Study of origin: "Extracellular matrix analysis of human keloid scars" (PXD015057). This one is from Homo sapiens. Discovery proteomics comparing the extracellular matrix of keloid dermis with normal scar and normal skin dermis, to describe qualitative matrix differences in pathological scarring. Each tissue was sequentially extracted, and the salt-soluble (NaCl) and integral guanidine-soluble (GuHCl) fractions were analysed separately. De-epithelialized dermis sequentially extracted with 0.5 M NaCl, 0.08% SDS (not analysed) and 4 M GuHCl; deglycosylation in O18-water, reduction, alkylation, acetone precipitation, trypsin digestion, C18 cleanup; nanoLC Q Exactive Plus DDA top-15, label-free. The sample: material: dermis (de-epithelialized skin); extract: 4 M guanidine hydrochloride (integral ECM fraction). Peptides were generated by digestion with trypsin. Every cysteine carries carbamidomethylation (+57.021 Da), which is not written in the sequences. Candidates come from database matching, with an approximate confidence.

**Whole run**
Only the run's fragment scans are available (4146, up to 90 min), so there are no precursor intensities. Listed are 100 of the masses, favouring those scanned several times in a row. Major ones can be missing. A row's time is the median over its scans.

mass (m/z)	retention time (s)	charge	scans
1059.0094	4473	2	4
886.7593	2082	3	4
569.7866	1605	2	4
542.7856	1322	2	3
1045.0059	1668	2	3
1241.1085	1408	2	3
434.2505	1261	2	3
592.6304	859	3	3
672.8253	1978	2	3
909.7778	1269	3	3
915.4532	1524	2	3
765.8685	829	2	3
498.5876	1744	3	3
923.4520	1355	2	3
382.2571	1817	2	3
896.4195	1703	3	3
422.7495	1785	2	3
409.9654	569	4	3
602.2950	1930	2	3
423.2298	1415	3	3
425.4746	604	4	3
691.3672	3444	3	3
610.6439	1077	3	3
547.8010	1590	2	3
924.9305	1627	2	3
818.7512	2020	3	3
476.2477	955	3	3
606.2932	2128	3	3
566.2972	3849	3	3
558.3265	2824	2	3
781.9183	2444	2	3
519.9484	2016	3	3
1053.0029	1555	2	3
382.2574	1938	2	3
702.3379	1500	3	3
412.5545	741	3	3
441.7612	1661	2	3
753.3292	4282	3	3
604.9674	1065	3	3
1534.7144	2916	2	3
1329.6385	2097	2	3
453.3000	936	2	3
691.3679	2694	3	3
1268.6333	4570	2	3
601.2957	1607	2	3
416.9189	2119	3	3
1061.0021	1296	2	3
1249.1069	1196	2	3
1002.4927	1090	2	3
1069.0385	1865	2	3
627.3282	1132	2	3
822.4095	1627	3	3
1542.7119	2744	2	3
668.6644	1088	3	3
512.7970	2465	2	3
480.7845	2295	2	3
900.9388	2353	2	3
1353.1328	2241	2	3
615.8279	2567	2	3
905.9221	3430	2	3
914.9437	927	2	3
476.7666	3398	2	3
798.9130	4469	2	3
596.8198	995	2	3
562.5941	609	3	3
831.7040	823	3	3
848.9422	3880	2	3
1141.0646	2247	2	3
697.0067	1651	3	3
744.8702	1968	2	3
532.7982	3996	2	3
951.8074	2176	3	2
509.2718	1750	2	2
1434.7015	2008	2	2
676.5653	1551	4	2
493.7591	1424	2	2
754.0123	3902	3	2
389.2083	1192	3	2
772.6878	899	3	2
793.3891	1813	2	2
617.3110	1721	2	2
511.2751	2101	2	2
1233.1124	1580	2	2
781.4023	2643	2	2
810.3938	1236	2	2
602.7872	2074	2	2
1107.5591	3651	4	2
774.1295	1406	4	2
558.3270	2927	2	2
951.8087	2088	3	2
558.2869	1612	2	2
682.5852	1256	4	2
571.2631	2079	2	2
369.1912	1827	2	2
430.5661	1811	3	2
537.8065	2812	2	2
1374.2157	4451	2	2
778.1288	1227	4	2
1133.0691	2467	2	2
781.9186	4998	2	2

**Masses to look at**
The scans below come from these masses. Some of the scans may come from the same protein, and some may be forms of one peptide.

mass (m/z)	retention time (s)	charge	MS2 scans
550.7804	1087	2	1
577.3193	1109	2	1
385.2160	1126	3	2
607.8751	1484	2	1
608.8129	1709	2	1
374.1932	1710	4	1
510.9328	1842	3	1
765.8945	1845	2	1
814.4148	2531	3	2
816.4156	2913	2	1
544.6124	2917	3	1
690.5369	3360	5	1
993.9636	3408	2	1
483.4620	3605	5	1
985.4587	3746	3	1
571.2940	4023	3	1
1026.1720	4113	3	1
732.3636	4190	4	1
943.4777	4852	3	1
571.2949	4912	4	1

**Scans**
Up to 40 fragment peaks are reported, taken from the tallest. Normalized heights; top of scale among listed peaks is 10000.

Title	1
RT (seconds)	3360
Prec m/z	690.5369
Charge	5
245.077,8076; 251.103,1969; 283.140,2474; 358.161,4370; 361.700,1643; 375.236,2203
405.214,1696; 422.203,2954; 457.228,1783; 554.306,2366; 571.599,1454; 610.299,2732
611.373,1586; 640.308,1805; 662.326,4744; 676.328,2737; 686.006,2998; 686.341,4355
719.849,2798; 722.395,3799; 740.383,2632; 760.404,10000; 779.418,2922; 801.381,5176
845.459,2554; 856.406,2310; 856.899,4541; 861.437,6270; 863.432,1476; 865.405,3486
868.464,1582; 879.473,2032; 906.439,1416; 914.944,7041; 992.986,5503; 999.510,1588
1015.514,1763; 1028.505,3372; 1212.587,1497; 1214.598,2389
Fragment annotation:
m/z 375.236: y3 +SLR
m/z 611.373: y5 +HV
m/z 868.464: y7 +QE
m/z 999.510: y8 +M
m/z 1214.598: y10 +SQ
m/z 676.328: y11^2 +H
m/z 719.849: y12^2 +S
m/z 801.381: y13^2 +Y
m/z 865.405: y14^2 +Q
m/z 914.944: y15^2 +V
m/z 610.299: y15^3
m/z 992.986: y17^2 +GV
m/z 662.326: y17^3
m/z 1028.505: y18^2 +A
m/z 686.006: y18^3
m/z 906.439: y24^3
m/z 245.077: b2 +DE
m/z 358.161: b3 +L
m/z 457.228: b4 +V
m/z 861.437: b7 +KFE
m/z 1015.514: b9 +PG
m/z 722.395: y6-H2O
m/z 361.700: y6-H2O^2
m/z 856.406: y14-H2O^2
m/z 856.899: y14-NH3^2
m/z 1212.587: b11-H2O
m/z 251.103: internal-SY
m/z 283.140: internal-PGQ
m/z 405.214: internal-KFE
m/z 686.341: y18^3 isotope
First choice: DELVKFEPGQSYAGVVQYSHSQMQEHVSLR, probability 99%
From: Collagen alpha-1(VI) chain (COL6A1, P12109)

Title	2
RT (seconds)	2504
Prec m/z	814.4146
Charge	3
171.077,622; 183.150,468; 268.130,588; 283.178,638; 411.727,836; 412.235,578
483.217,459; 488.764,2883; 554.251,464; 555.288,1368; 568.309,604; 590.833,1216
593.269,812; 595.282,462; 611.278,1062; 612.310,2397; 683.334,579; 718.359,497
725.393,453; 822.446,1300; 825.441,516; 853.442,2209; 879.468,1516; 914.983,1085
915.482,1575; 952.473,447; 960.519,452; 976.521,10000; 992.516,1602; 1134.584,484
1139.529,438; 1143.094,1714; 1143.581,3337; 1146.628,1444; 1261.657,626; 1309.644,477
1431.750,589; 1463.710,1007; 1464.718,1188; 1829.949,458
Fragment annotation:
m/z 555.288: y5
m/z 612.310: y6 +G
m/z 725.393: b8
m/z 822.446: b9 +P
m/z 411.727: b9^2
m/z 879.468: b10 +G
m/z 976.521: b11 +P
m/z 488.764: b11^2
m/z 1829.949: b21
m/z 915.482: b21^2
m/z 992.516: b23^2 +GP
m/z 595.282: y6-NH3
First choice: GARGPTGKPGPKGTSGGDGPPGPPGER, probability 90%
From: Collagen alpha-1(XI) chain (COL11A1, P12107)

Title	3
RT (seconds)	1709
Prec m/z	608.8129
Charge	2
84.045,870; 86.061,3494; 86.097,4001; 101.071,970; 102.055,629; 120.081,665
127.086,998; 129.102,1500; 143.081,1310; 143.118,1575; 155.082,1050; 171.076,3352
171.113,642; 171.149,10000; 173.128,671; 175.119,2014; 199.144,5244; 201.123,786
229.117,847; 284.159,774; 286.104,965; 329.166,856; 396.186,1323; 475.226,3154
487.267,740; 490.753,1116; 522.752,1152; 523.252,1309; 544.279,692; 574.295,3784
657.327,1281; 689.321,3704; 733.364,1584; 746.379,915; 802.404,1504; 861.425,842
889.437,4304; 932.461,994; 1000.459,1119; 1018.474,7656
Fragment annotation:
m/z 175.119: y1 +R
m/z 475.226: y4 +GQD
m/z 574.295: y5 +V
m/z 689.321: y6 +D
m/z 802.404: y7 +L
m/z 889.437: y8 +S
m/z 1018.474: y9 +E
m/z 199.144: b2 +VV
m/z 1000.459: y9-H2O
m/z 171.149: a2
m/z 173.128: internal-SL-CO
m/z 201.123: internal-SL
m/z 229.117: internal-VE
m/z 84.045: Imm-E-H2O
m/z 86.097: Imm-L/I
m/z 101.071: Imm-Q
m/z 102.055: Imm-E
First choice: VVESLDVGQDR, probability 99%
From: Collagen alpha-3(VI) chain (COL6A3, P12111)

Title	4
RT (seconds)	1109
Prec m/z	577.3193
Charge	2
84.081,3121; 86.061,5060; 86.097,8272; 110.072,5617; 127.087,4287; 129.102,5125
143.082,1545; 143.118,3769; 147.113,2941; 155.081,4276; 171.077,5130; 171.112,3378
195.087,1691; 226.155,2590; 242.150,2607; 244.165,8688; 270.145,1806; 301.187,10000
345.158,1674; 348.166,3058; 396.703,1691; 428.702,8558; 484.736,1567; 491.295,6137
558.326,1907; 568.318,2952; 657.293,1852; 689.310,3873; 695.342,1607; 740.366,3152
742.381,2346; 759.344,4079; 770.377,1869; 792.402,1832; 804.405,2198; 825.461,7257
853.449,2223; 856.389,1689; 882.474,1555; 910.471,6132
Fragment annotation:
m/z 147.113: y1 +K
m/z 244.165: y2 +P
m/z 301.187: y3 +G
m/z 558.326: y6 +GSI
m/z 491.295: y10^2
m/z 740.366: b8
m/z 853.449: b9 +I
m/z 910.471: b10 +G
m/z 129.102: y1-H2O
m/z 226.155: y2-H2O
m/z 825.461: a9
m/z 882.474: a10
m/z 568.318: prec-H2O^2
m/z 84.081: Imm-K-NH3
m/z 86.097: Imm-L/I
First choice: GDRGPIGSIGPK, probability 99%
From: Collagen alpha-3(VI) chain (COL6A3, P12111)

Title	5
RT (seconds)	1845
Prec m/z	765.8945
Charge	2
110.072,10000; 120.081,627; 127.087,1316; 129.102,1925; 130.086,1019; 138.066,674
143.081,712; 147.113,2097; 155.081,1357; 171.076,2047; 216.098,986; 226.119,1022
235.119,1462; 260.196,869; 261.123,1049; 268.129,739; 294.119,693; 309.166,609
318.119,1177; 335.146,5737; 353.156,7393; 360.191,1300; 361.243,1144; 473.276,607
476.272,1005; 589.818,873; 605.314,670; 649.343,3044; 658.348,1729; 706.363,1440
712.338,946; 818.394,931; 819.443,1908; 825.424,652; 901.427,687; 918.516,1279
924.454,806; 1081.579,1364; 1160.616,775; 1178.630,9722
Fragment annotation:
m/z 147.113: y1 +K
m/z 260.196: y2 +L
m/z 361.243: y3 +T
m/z 476.272: y4 +D
m/z 605.314: y5 +E
m/z 706.363: y6 +T
m/z 819.443: y7 +L
m/z 918.516: y8 +V
m/z 1081.579: y9 +Y
m/z 1178.630: y10 +P
m/z 589.818: y10^2
m/z 658.348: y11^2 +H
m/z 216.098: b2 +SQ
m/z 353.156: b3 +H
m/z 712.338: b6 +PYV
m/z 825.424: b7 +L
m/z 129.102: y1-H2O
m/z 130.086: y1-NH3
m/z 1160.616: y10-H2O
m/z 649.343: y11-H2O^2
m/z 335.146: b3-H2O
m/z 235.119: internal-HP
m/z 261.123: internal-PY
m/z 360.191: internal-PYV
m/z 473.276: internal-PYVL
m/z 110.072: Imm-H
First choice: SQHPYVLTEDTLK, probability 99%
From: Collagen alpha-3(VI) chain (COL6A3, P12111)

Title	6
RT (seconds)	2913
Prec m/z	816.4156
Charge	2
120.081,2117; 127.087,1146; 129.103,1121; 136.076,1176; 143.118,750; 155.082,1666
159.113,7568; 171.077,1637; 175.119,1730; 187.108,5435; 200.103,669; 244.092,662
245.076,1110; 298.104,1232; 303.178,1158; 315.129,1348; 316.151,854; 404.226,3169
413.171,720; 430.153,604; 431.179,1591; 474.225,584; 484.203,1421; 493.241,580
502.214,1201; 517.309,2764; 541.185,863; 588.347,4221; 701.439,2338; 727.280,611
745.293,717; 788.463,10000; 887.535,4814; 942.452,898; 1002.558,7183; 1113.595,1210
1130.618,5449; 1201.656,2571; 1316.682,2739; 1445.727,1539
Fragment annotation:
m/z 175.119: y1 +R
m/z 303.178: y2 +Q
m/z 404.226: y3 +T
m/z 517.309: y4 +L
m/z 588.347: y5 +A
m/z 788.463: y7 +SL
m/z 887.535: y8 +V
m/z 1002.558: y9 +D
m/z 1130.618: y10 +Q
m/z 1201.656: y11 +A
m/z 1316.682: y12 +D
m/z 1445.727: y13 +E
m/z 187.108: b2 +SV
m/z 316.151: b3 +E
m/z 431.179: b4 +D
m/z 502.214: b5 +A
m/z 1113.595: y10-NH3
m/z 413.171: b4-H2O
m/z 484.203: b5-H2O
m/z 159.113: a2
m/z 200.103: internal-AQ
m/z 244.092: internal-QD
m/z 245.076: internal-ED
m/z 315.129: internal-DAQ
First choice: SVEDAQDVSLALTQR, probability 99%
From: Collagen alpha-3(VI) chain (COL6A3, P12111)

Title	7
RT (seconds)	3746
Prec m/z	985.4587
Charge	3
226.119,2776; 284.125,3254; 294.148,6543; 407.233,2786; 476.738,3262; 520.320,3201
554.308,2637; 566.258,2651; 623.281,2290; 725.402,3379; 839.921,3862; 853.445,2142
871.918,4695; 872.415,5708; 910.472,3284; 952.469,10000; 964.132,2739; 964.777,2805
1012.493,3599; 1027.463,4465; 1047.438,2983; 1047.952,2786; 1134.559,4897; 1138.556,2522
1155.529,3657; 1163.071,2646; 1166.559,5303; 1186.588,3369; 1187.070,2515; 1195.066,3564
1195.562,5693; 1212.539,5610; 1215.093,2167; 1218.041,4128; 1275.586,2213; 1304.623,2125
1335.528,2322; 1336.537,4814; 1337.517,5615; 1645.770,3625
Fragment annotation:
m/z 294.148: y2 +M[Oxidation]K
m/z 407.233: y3 +I
m/z 520.320: y4 +I
m/z 1645.770: y14
m/z 871.918: y15^2 +P
m/z 1166.559: y21^2
m/z 1195.066: y22^2 +G
m/z 284.125: b3 +GPE
m/z 566.258: b6 +GPQ
m/z 623.281: b7 +G
m/z 1027.463: b11
m/z 1155.529: b12 +Q
m/z 1212.539: b13 +G
m/z 1047.438: b21^2
m/z 1218.041: b24^2 +ILD
m/z 839.921: y15-CH4SO^2
m/z 1134.559: y21-CH4SO^2
m/z 1163.071: y22-CH4SO^2
m/z 964.132: prec-CH4SO^3
m/z 872.415: y15^2 isotope
m/z 1195.562: y22^2 isotope
First choice: GPEGPQGPP[Oxidation]GHQGPPGPDECEILDIIM[Oxidation]K, probability 35%; or another sequence or form, probability 65%
From: Collagen alpha-1(VI) chain (COL6A1, P12109), if the peptide is right

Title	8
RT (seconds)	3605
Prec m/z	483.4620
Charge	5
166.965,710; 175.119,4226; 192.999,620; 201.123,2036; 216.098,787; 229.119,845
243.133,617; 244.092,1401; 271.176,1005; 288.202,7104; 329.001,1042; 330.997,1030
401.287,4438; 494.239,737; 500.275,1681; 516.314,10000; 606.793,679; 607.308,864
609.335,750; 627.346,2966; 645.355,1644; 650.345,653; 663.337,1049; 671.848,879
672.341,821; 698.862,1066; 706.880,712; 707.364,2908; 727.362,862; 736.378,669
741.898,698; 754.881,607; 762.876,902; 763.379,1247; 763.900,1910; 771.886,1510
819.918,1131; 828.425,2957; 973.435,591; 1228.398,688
Fragment annotation:
m/z 175.119: y1 +R
m/z 288.202: y2 +L
m/z 401.287: y3 +L
m/z 516.314: y4 +D
m/z 645.355: y5 +E
m/z 244.092: b2 +NE
m/z 494.239: b4 +LH
m/z 671.848: b11^2
m/z 707.364: b12^2 +A
m/z 763.900: b13^2 +I
m/z 828.425: b14^2 +E
m/z 271.176: y2-NH3
m/z 627.346: y5-H2O
m/z 663.337: b11-NH3^2
m/z 819.918: b14-NH3^2
m/z 216.098: a2
m/z 201.123: internal-LD-CO
m/z 229.119: internal-LD
m/z 243.133: internal-EL
First choice: NELHLDHNKIQAIELEDLLR, probability 99%
From: Biglycan (BGN, P21810)

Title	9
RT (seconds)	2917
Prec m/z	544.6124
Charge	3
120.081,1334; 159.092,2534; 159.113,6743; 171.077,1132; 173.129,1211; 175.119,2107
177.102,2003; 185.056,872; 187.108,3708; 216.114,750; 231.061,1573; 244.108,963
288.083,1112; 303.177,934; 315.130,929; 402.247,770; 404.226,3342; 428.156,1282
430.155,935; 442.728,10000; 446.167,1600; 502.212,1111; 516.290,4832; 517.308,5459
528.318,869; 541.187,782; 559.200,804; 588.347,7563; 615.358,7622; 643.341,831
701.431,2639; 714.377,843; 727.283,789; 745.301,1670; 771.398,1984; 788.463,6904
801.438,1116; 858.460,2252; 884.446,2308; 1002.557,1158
Same neutral mass as scan 6, in a different charge state and at about the same time. Shared peaks include that scan's b5, y1, y2, y3, y4, y5, y7 and y9.
Fragment annotation:
m/z 175.119: y1 +R
m/z 303.177: y2 +Q
m/z 404.226: y3 +T
m/z 517.308: y4 +L
m/z 588.347: y5 +A
m/z 701.431: y6 +L
m/z 788.463: y7 +S
m/z 1002.557: y9 +DV
m/z 187.108: b2 +SV
m/z 502.212: b5 +EDA
m/z 745.301: b7 +QD
m/z 727.283: b7-H2O
m/z 159.113: a2
m/z 315.130: internal-DAQ
m/z 430.155: internal-DAQD
First choice: SVEDAQDVSLALTQR, probability 99%
From: Collagen alpha-3(VI) chain (COL6A3, P12111)

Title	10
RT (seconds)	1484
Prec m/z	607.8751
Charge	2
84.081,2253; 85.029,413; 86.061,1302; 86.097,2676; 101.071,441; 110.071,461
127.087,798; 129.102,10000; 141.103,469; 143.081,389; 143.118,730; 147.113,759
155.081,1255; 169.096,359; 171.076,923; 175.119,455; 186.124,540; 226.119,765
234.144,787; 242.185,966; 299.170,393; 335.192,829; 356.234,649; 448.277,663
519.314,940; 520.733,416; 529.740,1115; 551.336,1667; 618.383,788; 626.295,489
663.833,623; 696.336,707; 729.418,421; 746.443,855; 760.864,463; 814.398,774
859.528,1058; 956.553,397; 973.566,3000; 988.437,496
Fragment annotation:
m/z 147.113: y1 +K
m/z 234.144: y2 +S
m/z 335.192: y3 +T
m/z 448.277: y4 +L
m/z 519.314: y5 +A
m/z 618.383: y6 +V
m/z 746.443: y7 +Q
m/z 859.528: y8 +L
m/z 973.566: y9 +N
m/z 551.336: y10^2 +K
m/z 242.185: b2 +IK
m/z 129.102: y1-H2O
m/z 729.418: y7-NH3
m/z 299.170: internal-QVA
m/z 84.081: Imm-K-NH3
m/z 86.097: Imm-L/I
m/z 101.071: Imm-Q
First choice: IKNLQVALTSK, probability 99%
From: Collagen alpha-3(VI) chain (COL6A3, P12111)

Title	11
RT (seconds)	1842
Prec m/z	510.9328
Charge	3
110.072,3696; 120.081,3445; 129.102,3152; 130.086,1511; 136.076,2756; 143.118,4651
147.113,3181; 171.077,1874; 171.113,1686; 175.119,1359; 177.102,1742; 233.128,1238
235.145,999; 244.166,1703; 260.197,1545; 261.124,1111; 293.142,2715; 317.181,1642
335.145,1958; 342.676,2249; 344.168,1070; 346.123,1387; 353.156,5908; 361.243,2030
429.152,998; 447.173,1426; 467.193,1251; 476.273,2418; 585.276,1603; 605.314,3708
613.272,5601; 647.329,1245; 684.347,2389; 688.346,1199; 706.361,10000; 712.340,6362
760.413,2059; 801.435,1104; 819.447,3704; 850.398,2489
The same neutral mass as scan 5, in a different charge state and at about the same time. Recurring here: that scan's b6, y1, y2, y3, y4, y5, y6 and y7.
Fragment annotation:
m/z 147.113: y1 +K
m/z 260.197: y2 +L
m/z 361.243: y3 +T
m/z 476.273: y4 +D
m/z 605.314: y5 +E
m/z 706.361: y6 +T
m/z 819.447: y7 +L
m/z 353.156: b3 +SQH
m/z 613.272: b5 +PY
m/z 712.340: b6 +V
m/z 129.102: y1-H2O
m/z 130.086: y1-NH3
m/z 688.346: y6-H2O
m/z 801.435: y7-H2O
m/z 335.145: b3-H2O
m/z 585.276: a5
m/z 684.347: a6
m/z 233.128: internal-PY-CO
m/z 261.124: internal-PY
m/z 346.123: internal-TED
m/z 447.173: internal-TEDT
m/z 110.072: Imm-H
m/z 136.076: Imm-Y
First choice: SQHPYVLTEDTLK, probability 99%
From: Collagen alpha-3(VI) chain (COL6A3, P12111)

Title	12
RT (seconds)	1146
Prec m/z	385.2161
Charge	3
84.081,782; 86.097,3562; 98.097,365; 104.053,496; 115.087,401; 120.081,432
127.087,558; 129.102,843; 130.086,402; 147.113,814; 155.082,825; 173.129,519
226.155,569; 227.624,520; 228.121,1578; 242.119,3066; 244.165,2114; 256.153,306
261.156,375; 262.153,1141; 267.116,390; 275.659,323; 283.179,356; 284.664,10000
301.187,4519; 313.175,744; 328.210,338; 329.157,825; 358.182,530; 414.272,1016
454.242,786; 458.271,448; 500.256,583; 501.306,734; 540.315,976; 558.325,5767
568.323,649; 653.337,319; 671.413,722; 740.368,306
Same neutral mass as scan 4, in a different charge state. Shared peaks include that scan's b8, y1, y2, y3 and y6.
Fragment annotation:
m/z 147.113: y1 +K
m/z 244.165: y2 +P
m/z 301.187: y3 +G
m/z 414.272: y4 +I
m/z 501.306: y5 +S
m/z 558.325: y6 +G
m/z 671.413: y7 +I
m/z 329.157: b3 +GDR
m/z 242.119: b5^2 +GP
m/z 653.337: b7 +IG
m/z 740.368: b8 +S
m/z 129.102: y1-H2O
m/z 130.086: y1-NH3
m/z 226.155: y2-H2O
m/z 283.179: y3-H2O
m/z 540.315: y6-H2O
m/z 127.087: internal-GP-CO
m/z 155.082: internal-GP
m/z 84.081: Imm-K-NH3
m/z 86.097: Imm-L/I
First choice: GDRGPIGSIGPK, probability 99%
From: Collagen alpha-3(VI) chain (COL6A3, P12111)

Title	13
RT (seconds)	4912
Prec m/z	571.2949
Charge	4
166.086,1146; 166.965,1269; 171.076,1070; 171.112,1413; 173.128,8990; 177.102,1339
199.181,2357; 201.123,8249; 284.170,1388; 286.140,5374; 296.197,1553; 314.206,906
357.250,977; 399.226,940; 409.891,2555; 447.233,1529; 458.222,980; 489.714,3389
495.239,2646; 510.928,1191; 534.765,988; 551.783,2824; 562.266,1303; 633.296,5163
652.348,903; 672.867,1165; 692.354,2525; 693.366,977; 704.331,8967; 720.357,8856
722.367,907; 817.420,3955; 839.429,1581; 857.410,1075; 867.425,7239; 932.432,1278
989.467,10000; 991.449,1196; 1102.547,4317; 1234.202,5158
Fragment annotation:
m/z 284.170: y2 +HK
m/z 447.233: y3 +Y
m/z 562.266: y4 +D
m/z 633.296: y5 +A
m/z 704.331: y6 +A
m/z 817.420: y7 +I
m/z 932.432: y8 +D
m/z 989.467: y9 +G
m/z 495.239: y9^2
m/z 1102.547: y10 +L
m/z 551.783: y10^2
m/z 720.357: b6
m/z 867.425: b7 +F
m/z 458.222: y8-NH3^2
m/z 839.429: a7
m/z 171.112: internal-LG
m/z 173.128: internal-LS-CO
m/z 201.123: internal-LS
m/z 286.140: internal-LGD
m/z 296.197: internal-LSL-H2O
m/z 314.206: internal-LSL
m/z 399.226: internal-LLGD
First choice: KIDFSEFLSLLGDIAADYHK, probability 90%
From: Protein S100-A7A (S100A7A, Q86SG5)

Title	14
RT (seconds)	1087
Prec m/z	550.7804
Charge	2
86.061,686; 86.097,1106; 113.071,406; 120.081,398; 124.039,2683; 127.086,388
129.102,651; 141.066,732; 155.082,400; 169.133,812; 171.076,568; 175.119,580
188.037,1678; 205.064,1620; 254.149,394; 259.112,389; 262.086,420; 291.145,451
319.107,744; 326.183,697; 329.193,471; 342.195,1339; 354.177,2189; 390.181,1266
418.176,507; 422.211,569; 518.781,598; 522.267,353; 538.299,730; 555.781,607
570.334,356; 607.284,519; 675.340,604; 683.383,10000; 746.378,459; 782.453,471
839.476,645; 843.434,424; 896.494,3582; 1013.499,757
Fragment annotation:
m/z 175.119: y1 +R
m/z 329.193: y3 +GP
m/z 570.334: y6 +GAL
m/z 683.383: y7 +P[Oxidation]
m/z 342.195: y7^2
m/z 782.453: y8 +V
m/z 839.476: y9 +G
m/z 896.494: y10 +G
m/z 522.267: y11^2 +M[Oxidation]
m/z 205.064: b2 +GM[Oxidation]
m/z 262.086: b3 +G
m/z 319.107: b4 +G
m/z 418.176: b5 +V
m/z 141.066: b2-CH4SO
m/z 354.177: b5-CH4SO
m/z 390.181: a5
m/z 518.781: prec-CH4SO^2
m/z 127.086: internal-GP-CO
m/z 155.082: internal-GP
m/z 171.076: internal-P[Oxidation]G
m/z 86.097: Imm-L/I
First choice: GM[Oxidation]GGVP[Oxidation]GALGPR, probability 90%
From: Collagen alpha-1(VIII) chain (COL8A1, P27658)

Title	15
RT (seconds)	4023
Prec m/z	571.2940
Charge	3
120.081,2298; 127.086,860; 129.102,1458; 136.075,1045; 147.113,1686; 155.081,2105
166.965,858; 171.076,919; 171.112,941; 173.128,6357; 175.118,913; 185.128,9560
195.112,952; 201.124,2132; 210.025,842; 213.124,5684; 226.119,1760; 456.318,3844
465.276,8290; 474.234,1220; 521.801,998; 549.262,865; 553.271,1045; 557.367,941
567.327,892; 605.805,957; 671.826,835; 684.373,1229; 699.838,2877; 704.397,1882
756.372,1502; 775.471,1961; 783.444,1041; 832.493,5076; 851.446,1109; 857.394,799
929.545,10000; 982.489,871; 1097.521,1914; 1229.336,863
Fragment annotation:
m/z 175.118: y1 +R
m/z 567.327: y4 +KYT
m/z 704.397: y5 +H
m/z 851.446: y6 +F
m/z 982.489: y7 +M
m/z 1097.521: y8 +D
m/z 549.262: y8^2
m/z 605.805: y9^2 +I
m/z 699.838: y11^2 +GM
m/z 756.372: y12^2 +I
m/z 201.124: b2 +SI
m/z 173.128: a2
m/z 120.081: Imm-F
m/z 136.075: Imm-Y
First choice: SIIGMIDMFHKYTR, probability 99%
From: Protein S100-A7 (S100A7, P31151)

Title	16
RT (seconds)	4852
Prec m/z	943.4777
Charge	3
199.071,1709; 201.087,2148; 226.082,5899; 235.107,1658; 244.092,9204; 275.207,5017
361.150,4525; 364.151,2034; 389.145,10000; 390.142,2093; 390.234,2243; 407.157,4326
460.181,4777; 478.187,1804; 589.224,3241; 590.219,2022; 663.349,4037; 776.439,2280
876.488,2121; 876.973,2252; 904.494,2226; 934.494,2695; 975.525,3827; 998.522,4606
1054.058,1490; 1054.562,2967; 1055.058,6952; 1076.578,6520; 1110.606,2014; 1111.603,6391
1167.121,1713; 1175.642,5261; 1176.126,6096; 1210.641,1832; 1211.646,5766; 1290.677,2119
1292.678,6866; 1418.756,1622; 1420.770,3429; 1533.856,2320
Fragment annotation:
m/z 275.207: y2 +KK
m/z 390.234: y3 +D
m/z 663.349: y5 +CI
m/z 776.439: y6 +I
m/z 904.494: y7 +Q
m/z 975.525: y8 +A
m/z 1076.578: y9 +T
m/z 1175.642: y10 +V
m/z 1290.677: y11 +N[Deamidated]
m/z 1418.756: y12 +K
m/z 1054.058: y18^2
m/z 1110.606: y19^2 +L
m/z 1210.641: y21^2 +AE
m/z 244.092: b2 +EN
m/z 407.157: b3 +Y
m/z 478.187: b4 +A
m/z 226.082: b2-H2O
m/z 389.145: b3-H2O
m/z 460.181: b4-H2O
m/z 589.224: b5-H2O
m/z 201.087: internal-AE
m/z 235.107: internal-YA
m/z 364.151: internal-YAE
m/z 1054.562: y18^2 isotope
m/z 1055.058: y18^2 2nd isotope
First choice: ENYAELLEDAFLKN[Deamidated]VTAQICIDKK selected as M+2, probability 90%
From: Collagen alpha-1(VI) chain (COL6A1, P12109)

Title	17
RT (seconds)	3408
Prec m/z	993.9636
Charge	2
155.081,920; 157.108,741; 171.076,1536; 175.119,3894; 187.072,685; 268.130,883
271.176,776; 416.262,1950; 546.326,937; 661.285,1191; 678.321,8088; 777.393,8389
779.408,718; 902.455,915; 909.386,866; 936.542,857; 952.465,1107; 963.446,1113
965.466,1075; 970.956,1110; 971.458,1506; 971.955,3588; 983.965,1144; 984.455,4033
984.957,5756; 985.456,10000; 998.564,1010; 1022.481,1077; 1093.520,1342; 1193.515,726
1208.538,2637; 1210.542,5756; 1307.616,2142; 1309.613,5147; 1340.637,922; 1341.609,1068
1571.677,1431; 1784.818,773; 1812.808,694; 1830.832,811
Fragment annotation:
m/z 175.119: y1 +R
m/z 777.393: y6
m/z 1210.542: b12
m/z 1812.808: b17
m/z 157.108: y1-H2O
m/z 271.176: y2-NH3
m/z 1193.515: b12-NH3
m/z 1784.818: a17
m/z 984.957: prec-H2O^2
m/z 985.456: prec-NH3^2
First choice: AGMKTASGDYIDSSWELR, probability 55%; or another sequence or form, probability 45%
From: Fermitin family homolog 3 (FERMT3, Q86UX7), if the peptide is right

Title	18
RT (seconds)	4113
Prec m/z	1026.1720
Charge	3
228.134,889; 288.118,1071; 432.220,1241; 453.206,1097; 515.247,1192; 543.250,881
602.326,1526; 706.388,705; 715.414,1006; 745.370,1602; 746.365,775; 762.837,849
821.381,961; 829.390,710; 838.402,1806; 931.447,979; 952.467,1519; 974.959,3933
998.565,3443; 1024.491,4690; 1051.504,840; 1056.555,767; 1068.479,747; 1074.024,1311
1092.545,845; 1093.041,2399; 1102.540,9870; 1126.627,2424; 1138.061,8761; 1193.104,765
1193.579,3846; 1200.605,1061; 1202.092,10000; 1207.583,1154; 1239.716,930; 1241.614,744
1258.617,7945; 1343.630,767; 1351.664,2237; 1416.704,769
Fragment annotation:
m/z 706.388: y6
m/z 745.370: y13^2
m/z 838.402: y15^2 +GE
m/z 931.447: y16^2 +W
m/z 974.959: y17^2 +S
m/z 1024.491: y18^2 +V
m/z 1074.024: y19^2 +V
m/z 1102.540: y20^2 +G
m/z 1138.061: y21^2 +A
m/z 1202.092: y22^2 +Q
m/z 1258.617: y23^2 +L
m/z 1351.664: y24^2 +W
m/z 1056.555: y9-NH3
m/z 829.390: y15-H2O^2
m/z 1193.579: y22-NH3^2
m/z 228.134: internal-AGV
First choice: VN[Deamidated]GTWLQAGVVSWGEGCAQPNRPGIYTR selected as M+2, probability 85%; or another sequence or form, probability 15%
From: Tryptase beta-2 (TPSB2, P20231) (or a close relative)

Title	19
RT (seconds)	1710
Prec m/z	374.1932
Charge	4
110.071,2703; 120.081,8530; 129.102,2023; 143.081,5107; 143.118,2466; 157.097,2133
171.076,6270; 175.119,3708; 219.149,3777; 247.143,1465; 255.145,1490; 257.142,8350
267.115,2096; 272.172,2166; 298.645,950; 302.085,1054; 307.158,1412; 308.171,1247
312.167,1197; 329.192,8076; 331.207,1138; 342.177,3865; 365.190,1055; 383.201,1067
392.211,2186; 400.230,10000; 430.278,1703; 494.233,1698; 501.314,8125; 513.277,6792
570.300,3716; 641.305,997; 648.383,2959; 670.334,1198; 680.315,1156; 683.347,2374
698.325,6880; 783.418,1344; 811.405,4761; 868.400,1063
Fragment annotation:
m/z 698.325: y5
m/z 811.405: y6 +I
m/z 342.177: y12^4
m/z 683.347: b7
m/z 129.102: y1-H2O
m/z 680.315: y5-H2O
First choice: QGGPLMVIVEYCK, probability 60%; or another sequence or form, probability 40%
From: Vascular endothelial growth factor receptor 1 (FLT1, P17948), if the peptide is right
Probable co-eluting peptide: VFAVGVR, 2+, precursor 374.23. Ions: y1 175.119, b2 247.143, y3 331.207, y4 430.278, y5 501.314, y6 648.383

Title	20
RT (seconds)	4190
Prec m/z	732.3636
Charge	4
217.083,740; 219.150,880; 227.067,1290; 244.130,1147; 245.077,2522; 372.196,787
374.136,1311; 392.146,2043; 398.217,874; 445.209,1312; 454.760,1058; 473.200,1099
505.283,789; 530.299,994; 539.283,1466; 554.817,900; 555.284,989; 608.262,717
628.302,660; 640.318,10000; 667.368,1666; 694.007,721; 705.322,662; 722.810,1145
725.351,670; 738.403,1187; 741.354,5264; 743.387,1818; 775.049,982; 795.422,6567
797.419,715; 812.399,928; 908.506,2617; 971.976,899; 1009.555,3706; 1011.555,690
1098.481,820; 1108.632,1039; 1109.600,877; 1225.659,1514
Fragment annotation:
m/z 530.299: y4
m/z 667.368: y5 +H
m/z 738.403: y6 +A
m/z 795.422: y7 +G
m/z 398.217: y7^2
m/z 908.506: y8 +L
m/z 454.760: y8^2
m/z 1009.555: y9 +T
m/z 505.283: y9^2
m/z 1108.632: y10 +V
m/z 554.817: y10^2
m/z 797.419: y15^2
m/z 245.077: b2 +ED
m/z 392.146: b3 +F
m/z 227.067: b2-H2O
m/z 374.136: b3-H2O
m/z 473.200: b4-H2O
m/z 217.083: a2
m/z 244.130: internal-TAA
First choice: EDFVLTAAHCWGSNINVTLGAHNIQR selected as M+3, probability 90%
From: Cathepsin G (CTSG, P08311)

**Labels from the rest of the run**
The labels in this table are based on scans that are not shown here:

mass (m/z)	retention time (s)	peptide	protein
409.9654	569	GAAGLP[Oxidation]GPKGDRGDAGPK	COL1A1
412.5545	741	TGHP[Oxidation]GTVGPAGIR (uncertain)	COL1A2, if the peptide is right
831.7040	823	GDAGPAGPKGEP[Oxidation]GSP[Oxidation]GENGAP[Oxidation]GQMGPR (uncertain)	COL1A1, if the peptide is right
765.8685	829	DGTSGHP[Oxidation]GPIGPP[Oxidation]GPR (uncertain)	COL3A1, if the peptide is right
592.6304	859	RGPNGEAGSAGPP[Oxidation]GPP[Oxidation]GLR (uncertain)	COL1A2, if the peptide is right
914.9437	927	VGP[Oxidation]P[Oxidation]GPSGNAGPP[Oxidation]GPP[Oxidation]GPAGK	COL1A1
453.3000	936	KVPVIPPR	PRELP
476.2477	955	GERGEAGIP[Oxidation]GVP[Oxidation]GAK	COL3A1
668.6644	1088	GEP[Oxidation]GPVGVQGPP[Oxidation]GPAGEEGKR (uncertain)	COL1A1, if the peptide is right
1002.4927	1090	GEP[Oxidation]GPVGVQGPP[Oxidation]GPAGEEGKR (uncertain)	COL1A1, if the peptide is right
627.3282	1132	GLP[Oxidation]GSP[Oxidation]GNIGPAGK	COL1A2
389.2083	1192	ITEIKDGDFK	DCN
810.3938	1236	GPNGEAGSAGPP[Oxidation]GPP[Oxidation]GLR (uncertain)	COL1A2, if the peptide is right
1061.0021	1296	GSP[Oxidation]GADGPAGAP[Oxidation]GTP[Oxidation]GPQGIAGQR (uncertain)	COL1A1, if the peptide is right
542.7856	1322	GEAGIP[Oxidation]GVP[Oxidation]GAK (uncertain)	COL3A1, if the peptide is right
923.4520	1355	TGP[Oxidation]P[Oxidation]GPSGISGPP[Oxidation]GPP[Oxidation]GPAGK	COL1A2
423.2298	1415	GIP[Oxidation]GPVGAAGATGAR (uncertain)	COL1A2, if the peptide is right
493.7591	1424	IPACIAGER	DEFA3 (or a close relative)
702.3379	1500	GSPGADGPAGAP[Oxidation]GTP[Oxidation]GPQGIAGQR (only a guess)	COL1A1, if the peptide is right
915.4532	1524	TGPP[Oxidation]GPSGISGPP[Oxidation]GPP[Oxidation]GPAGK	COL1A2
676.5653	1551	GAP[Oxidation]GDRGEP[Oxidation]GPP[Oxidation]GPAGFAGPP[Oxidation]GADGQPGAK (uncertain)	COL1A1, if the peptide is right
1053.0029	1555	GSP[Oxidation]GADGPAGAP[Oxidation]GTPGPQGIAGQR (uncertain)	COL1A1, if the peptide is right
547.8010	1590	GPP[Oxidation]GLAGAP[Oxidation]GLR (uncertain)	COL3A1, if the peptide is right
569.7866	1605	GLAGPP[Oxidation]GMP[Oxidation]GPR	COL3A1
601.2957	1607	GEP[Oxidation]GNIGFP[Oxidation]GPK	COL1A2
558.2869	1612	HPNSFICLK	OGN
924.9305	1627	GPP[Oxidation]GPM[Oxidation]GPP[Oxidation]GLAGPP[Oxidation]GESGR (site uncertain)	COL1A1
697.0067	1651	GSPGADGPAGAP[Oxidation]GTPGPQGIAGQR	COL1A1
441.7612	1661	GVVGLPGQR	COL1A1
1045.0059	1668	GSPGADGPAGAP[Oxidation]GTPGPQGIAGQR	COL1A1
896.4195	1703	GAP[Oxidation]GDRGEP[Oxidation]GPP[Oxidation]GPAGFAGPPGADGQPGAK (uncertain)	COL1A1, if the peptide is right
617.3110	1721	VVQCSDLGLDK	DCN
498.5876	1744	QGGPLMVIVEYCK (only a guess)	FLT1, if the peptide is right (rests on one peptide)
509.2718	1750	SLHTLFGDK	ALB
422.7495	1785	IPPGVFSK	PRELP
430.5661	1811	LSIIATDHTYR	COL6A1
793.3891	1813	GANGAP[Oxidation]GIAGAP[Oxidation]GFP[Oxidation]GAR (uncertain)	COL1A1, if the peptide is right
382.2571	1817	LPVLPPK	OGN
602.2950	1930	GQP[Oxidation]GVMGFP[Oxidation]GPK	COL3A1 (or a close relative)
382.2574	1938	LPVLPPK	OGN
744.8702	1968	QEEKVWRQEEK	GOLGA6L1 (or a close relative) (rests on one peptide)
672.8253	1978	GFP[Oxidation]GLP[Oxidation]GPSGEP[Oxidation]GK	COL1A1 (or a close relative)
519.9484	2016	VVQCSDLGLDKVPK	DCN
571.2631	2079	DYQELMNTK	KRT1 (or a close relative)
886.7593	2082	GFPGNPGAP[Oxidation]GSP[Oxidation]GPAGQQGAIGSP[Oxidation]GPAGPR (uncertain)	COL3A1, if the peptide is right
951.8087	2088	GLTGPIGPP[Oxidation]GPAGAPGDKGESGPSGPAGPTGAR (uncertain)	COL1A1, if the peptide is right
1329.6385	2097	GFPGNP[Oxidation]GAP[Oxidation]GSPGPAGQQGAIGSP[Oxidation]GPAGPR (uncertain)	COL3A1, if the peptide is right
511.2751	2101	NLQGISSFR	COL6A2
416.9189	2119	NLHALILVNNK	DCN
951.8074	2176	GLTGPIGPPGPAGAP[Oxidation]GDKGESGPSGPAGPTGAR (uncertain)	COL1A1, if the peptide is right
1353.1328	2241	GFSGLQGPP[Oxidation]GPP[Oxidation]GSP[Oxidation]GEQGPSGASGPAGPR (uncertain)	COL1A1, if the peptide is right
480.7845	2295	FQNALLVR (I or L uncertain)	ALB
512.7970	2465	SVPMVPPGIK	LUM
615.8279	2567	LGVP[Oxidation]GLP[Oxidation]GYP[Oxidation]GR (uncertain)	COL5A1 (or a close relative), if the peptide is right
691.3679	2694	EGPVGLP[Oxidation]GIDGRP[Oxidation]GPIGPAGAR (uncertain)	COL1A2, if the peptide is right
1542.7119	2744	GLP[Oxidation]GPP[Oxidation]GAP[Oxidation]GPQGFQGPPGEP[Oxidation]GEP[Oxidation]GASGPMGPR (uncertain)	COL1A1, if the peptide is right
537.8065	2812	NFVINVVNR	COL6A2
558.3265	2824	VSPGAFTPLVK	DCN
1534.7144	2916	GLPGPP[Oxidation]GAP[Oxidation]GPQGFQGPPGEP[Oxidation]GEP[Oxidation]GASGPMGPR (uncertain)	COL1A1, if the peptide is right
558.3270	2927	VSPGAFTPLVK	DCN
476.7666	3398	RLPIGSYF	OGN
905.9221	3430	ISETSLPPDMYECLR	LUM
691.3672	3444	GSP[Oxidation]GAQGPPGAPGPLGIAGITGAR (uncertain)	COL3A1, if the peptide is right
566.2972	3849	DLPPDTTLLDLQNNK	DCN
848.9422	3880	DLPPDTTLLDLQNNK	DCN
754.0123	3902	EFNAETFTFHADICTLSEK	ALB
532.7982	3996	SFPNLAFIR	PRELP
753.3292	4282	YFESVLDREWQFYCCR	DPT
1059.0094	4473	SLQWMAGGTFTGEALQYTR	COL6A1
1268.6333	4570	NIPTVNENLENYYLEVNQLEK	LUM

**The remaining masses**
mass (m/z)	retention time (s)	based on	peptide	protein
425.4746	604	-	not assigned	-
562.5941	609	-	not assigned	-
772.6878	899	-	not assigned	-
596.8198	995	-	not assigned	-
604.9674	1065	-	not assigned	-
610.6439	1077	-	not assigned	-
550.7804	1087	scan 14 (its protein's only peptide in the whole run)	GM[Oxidation]GGVP[Oxidation]GALGPR	COL8A1 (rests on one peptide)
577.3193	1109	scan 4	GDRGPIGSIGPK	COL6A3
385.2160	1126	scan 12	GDRGPIGSIGPK	COL6A3
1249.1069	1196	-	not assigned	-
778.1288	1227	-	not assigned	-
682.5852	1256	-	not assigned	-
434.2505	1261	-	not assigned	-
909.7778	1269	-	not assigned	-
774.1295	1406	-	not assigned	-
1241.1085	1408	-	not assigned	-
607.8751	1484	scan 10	IKNLQVALTSK	COL6A3
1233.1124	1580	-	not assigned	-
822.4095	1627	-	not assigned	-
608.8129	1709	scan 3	VVESLDVGQDR	COL6A3
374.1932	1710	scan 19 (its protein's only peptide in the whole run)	QGGPLMVIVEYCK (uncertain)	FLT1, if the peptide is right (rests on one peptide)
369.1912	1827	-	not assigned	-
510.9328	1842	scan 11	SQHPYVLTEDTLK	COL6A3
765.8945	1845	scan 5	SQHPYVLTEDTLK	COL6A3
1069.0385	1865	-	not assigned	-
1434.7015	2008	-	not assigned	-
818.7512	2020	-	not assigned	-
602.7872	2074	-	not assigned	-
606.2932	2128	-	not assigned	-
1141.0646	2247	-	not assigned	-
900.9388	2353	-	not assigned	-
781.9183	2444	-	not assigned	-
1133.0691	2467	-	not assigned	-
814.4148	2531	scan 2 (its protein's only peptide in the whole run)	GARGPTGKPGPKGTSGGDGPPGPPGER	COL11A1 (rests on one peptide)
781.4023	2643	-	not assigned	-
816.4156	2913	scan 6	SVEDAQDVSLALTQR	COL6A3
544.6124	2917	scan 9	SVEDAQDVSLALTQR	COL6A3
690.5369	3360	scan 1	DELVKFEPGQSYAGVVQYSHSQMQEHVSLR	COL6A1
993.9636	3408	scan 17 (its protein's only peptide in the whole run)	AGMKTASGDYIDSSWELR (uncertain)	FERMT3, if the peptide is right (rests on one peptide)
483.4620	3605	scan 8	NELHLDHNKIQAIELEDLLR	BGN
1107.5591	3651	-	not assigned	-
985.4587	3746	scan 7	GPEGPQGPP[Oxidation]GHQGPPGPDECEILDIIM[Oxidation]K (only a guess)	COL6A1, if the peptide is right
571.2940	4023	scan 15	SIIGMIDMFHKYTR	S100A7
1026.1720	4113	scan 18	VN[Deamidated]GTWLQAGVVSWGEGCAQPNRPGIYTR selected as M+2	TPSB2 (or a close relative)
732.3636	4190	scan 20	EDFVLTAAHCWGSNINVTLGAHNIQR selected as M+3	CTSG
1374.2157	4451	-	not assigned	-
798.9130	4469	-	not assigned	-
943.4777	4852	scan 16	ENYAELLEDAFLKN[Deamidated]VTAQICIDKK selected as M+2	COL6A1
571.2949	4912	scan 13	KIDFSEFLSLLGDIAADYHK	S100A7A
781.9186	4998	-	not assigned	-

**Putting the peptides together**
- Scans 1 and 16: 2 peptides of Collagen alpha-1(VI) chain (COL6A1, P12109). These scans cover residues 648-677 and 791-814 of its 1028 residues. Scan 7 may belong here too.
- Scans 3, 4, 5, 6, 9, 10, 11 and 12: 5 peptides of Collagen alpha-3(VI) chain (COL6A3, P12111). These scans cover residues 1054-1064, 1755-1769, 1919-1931, 2041-2052 and 2473-2483 of its 3177 residues.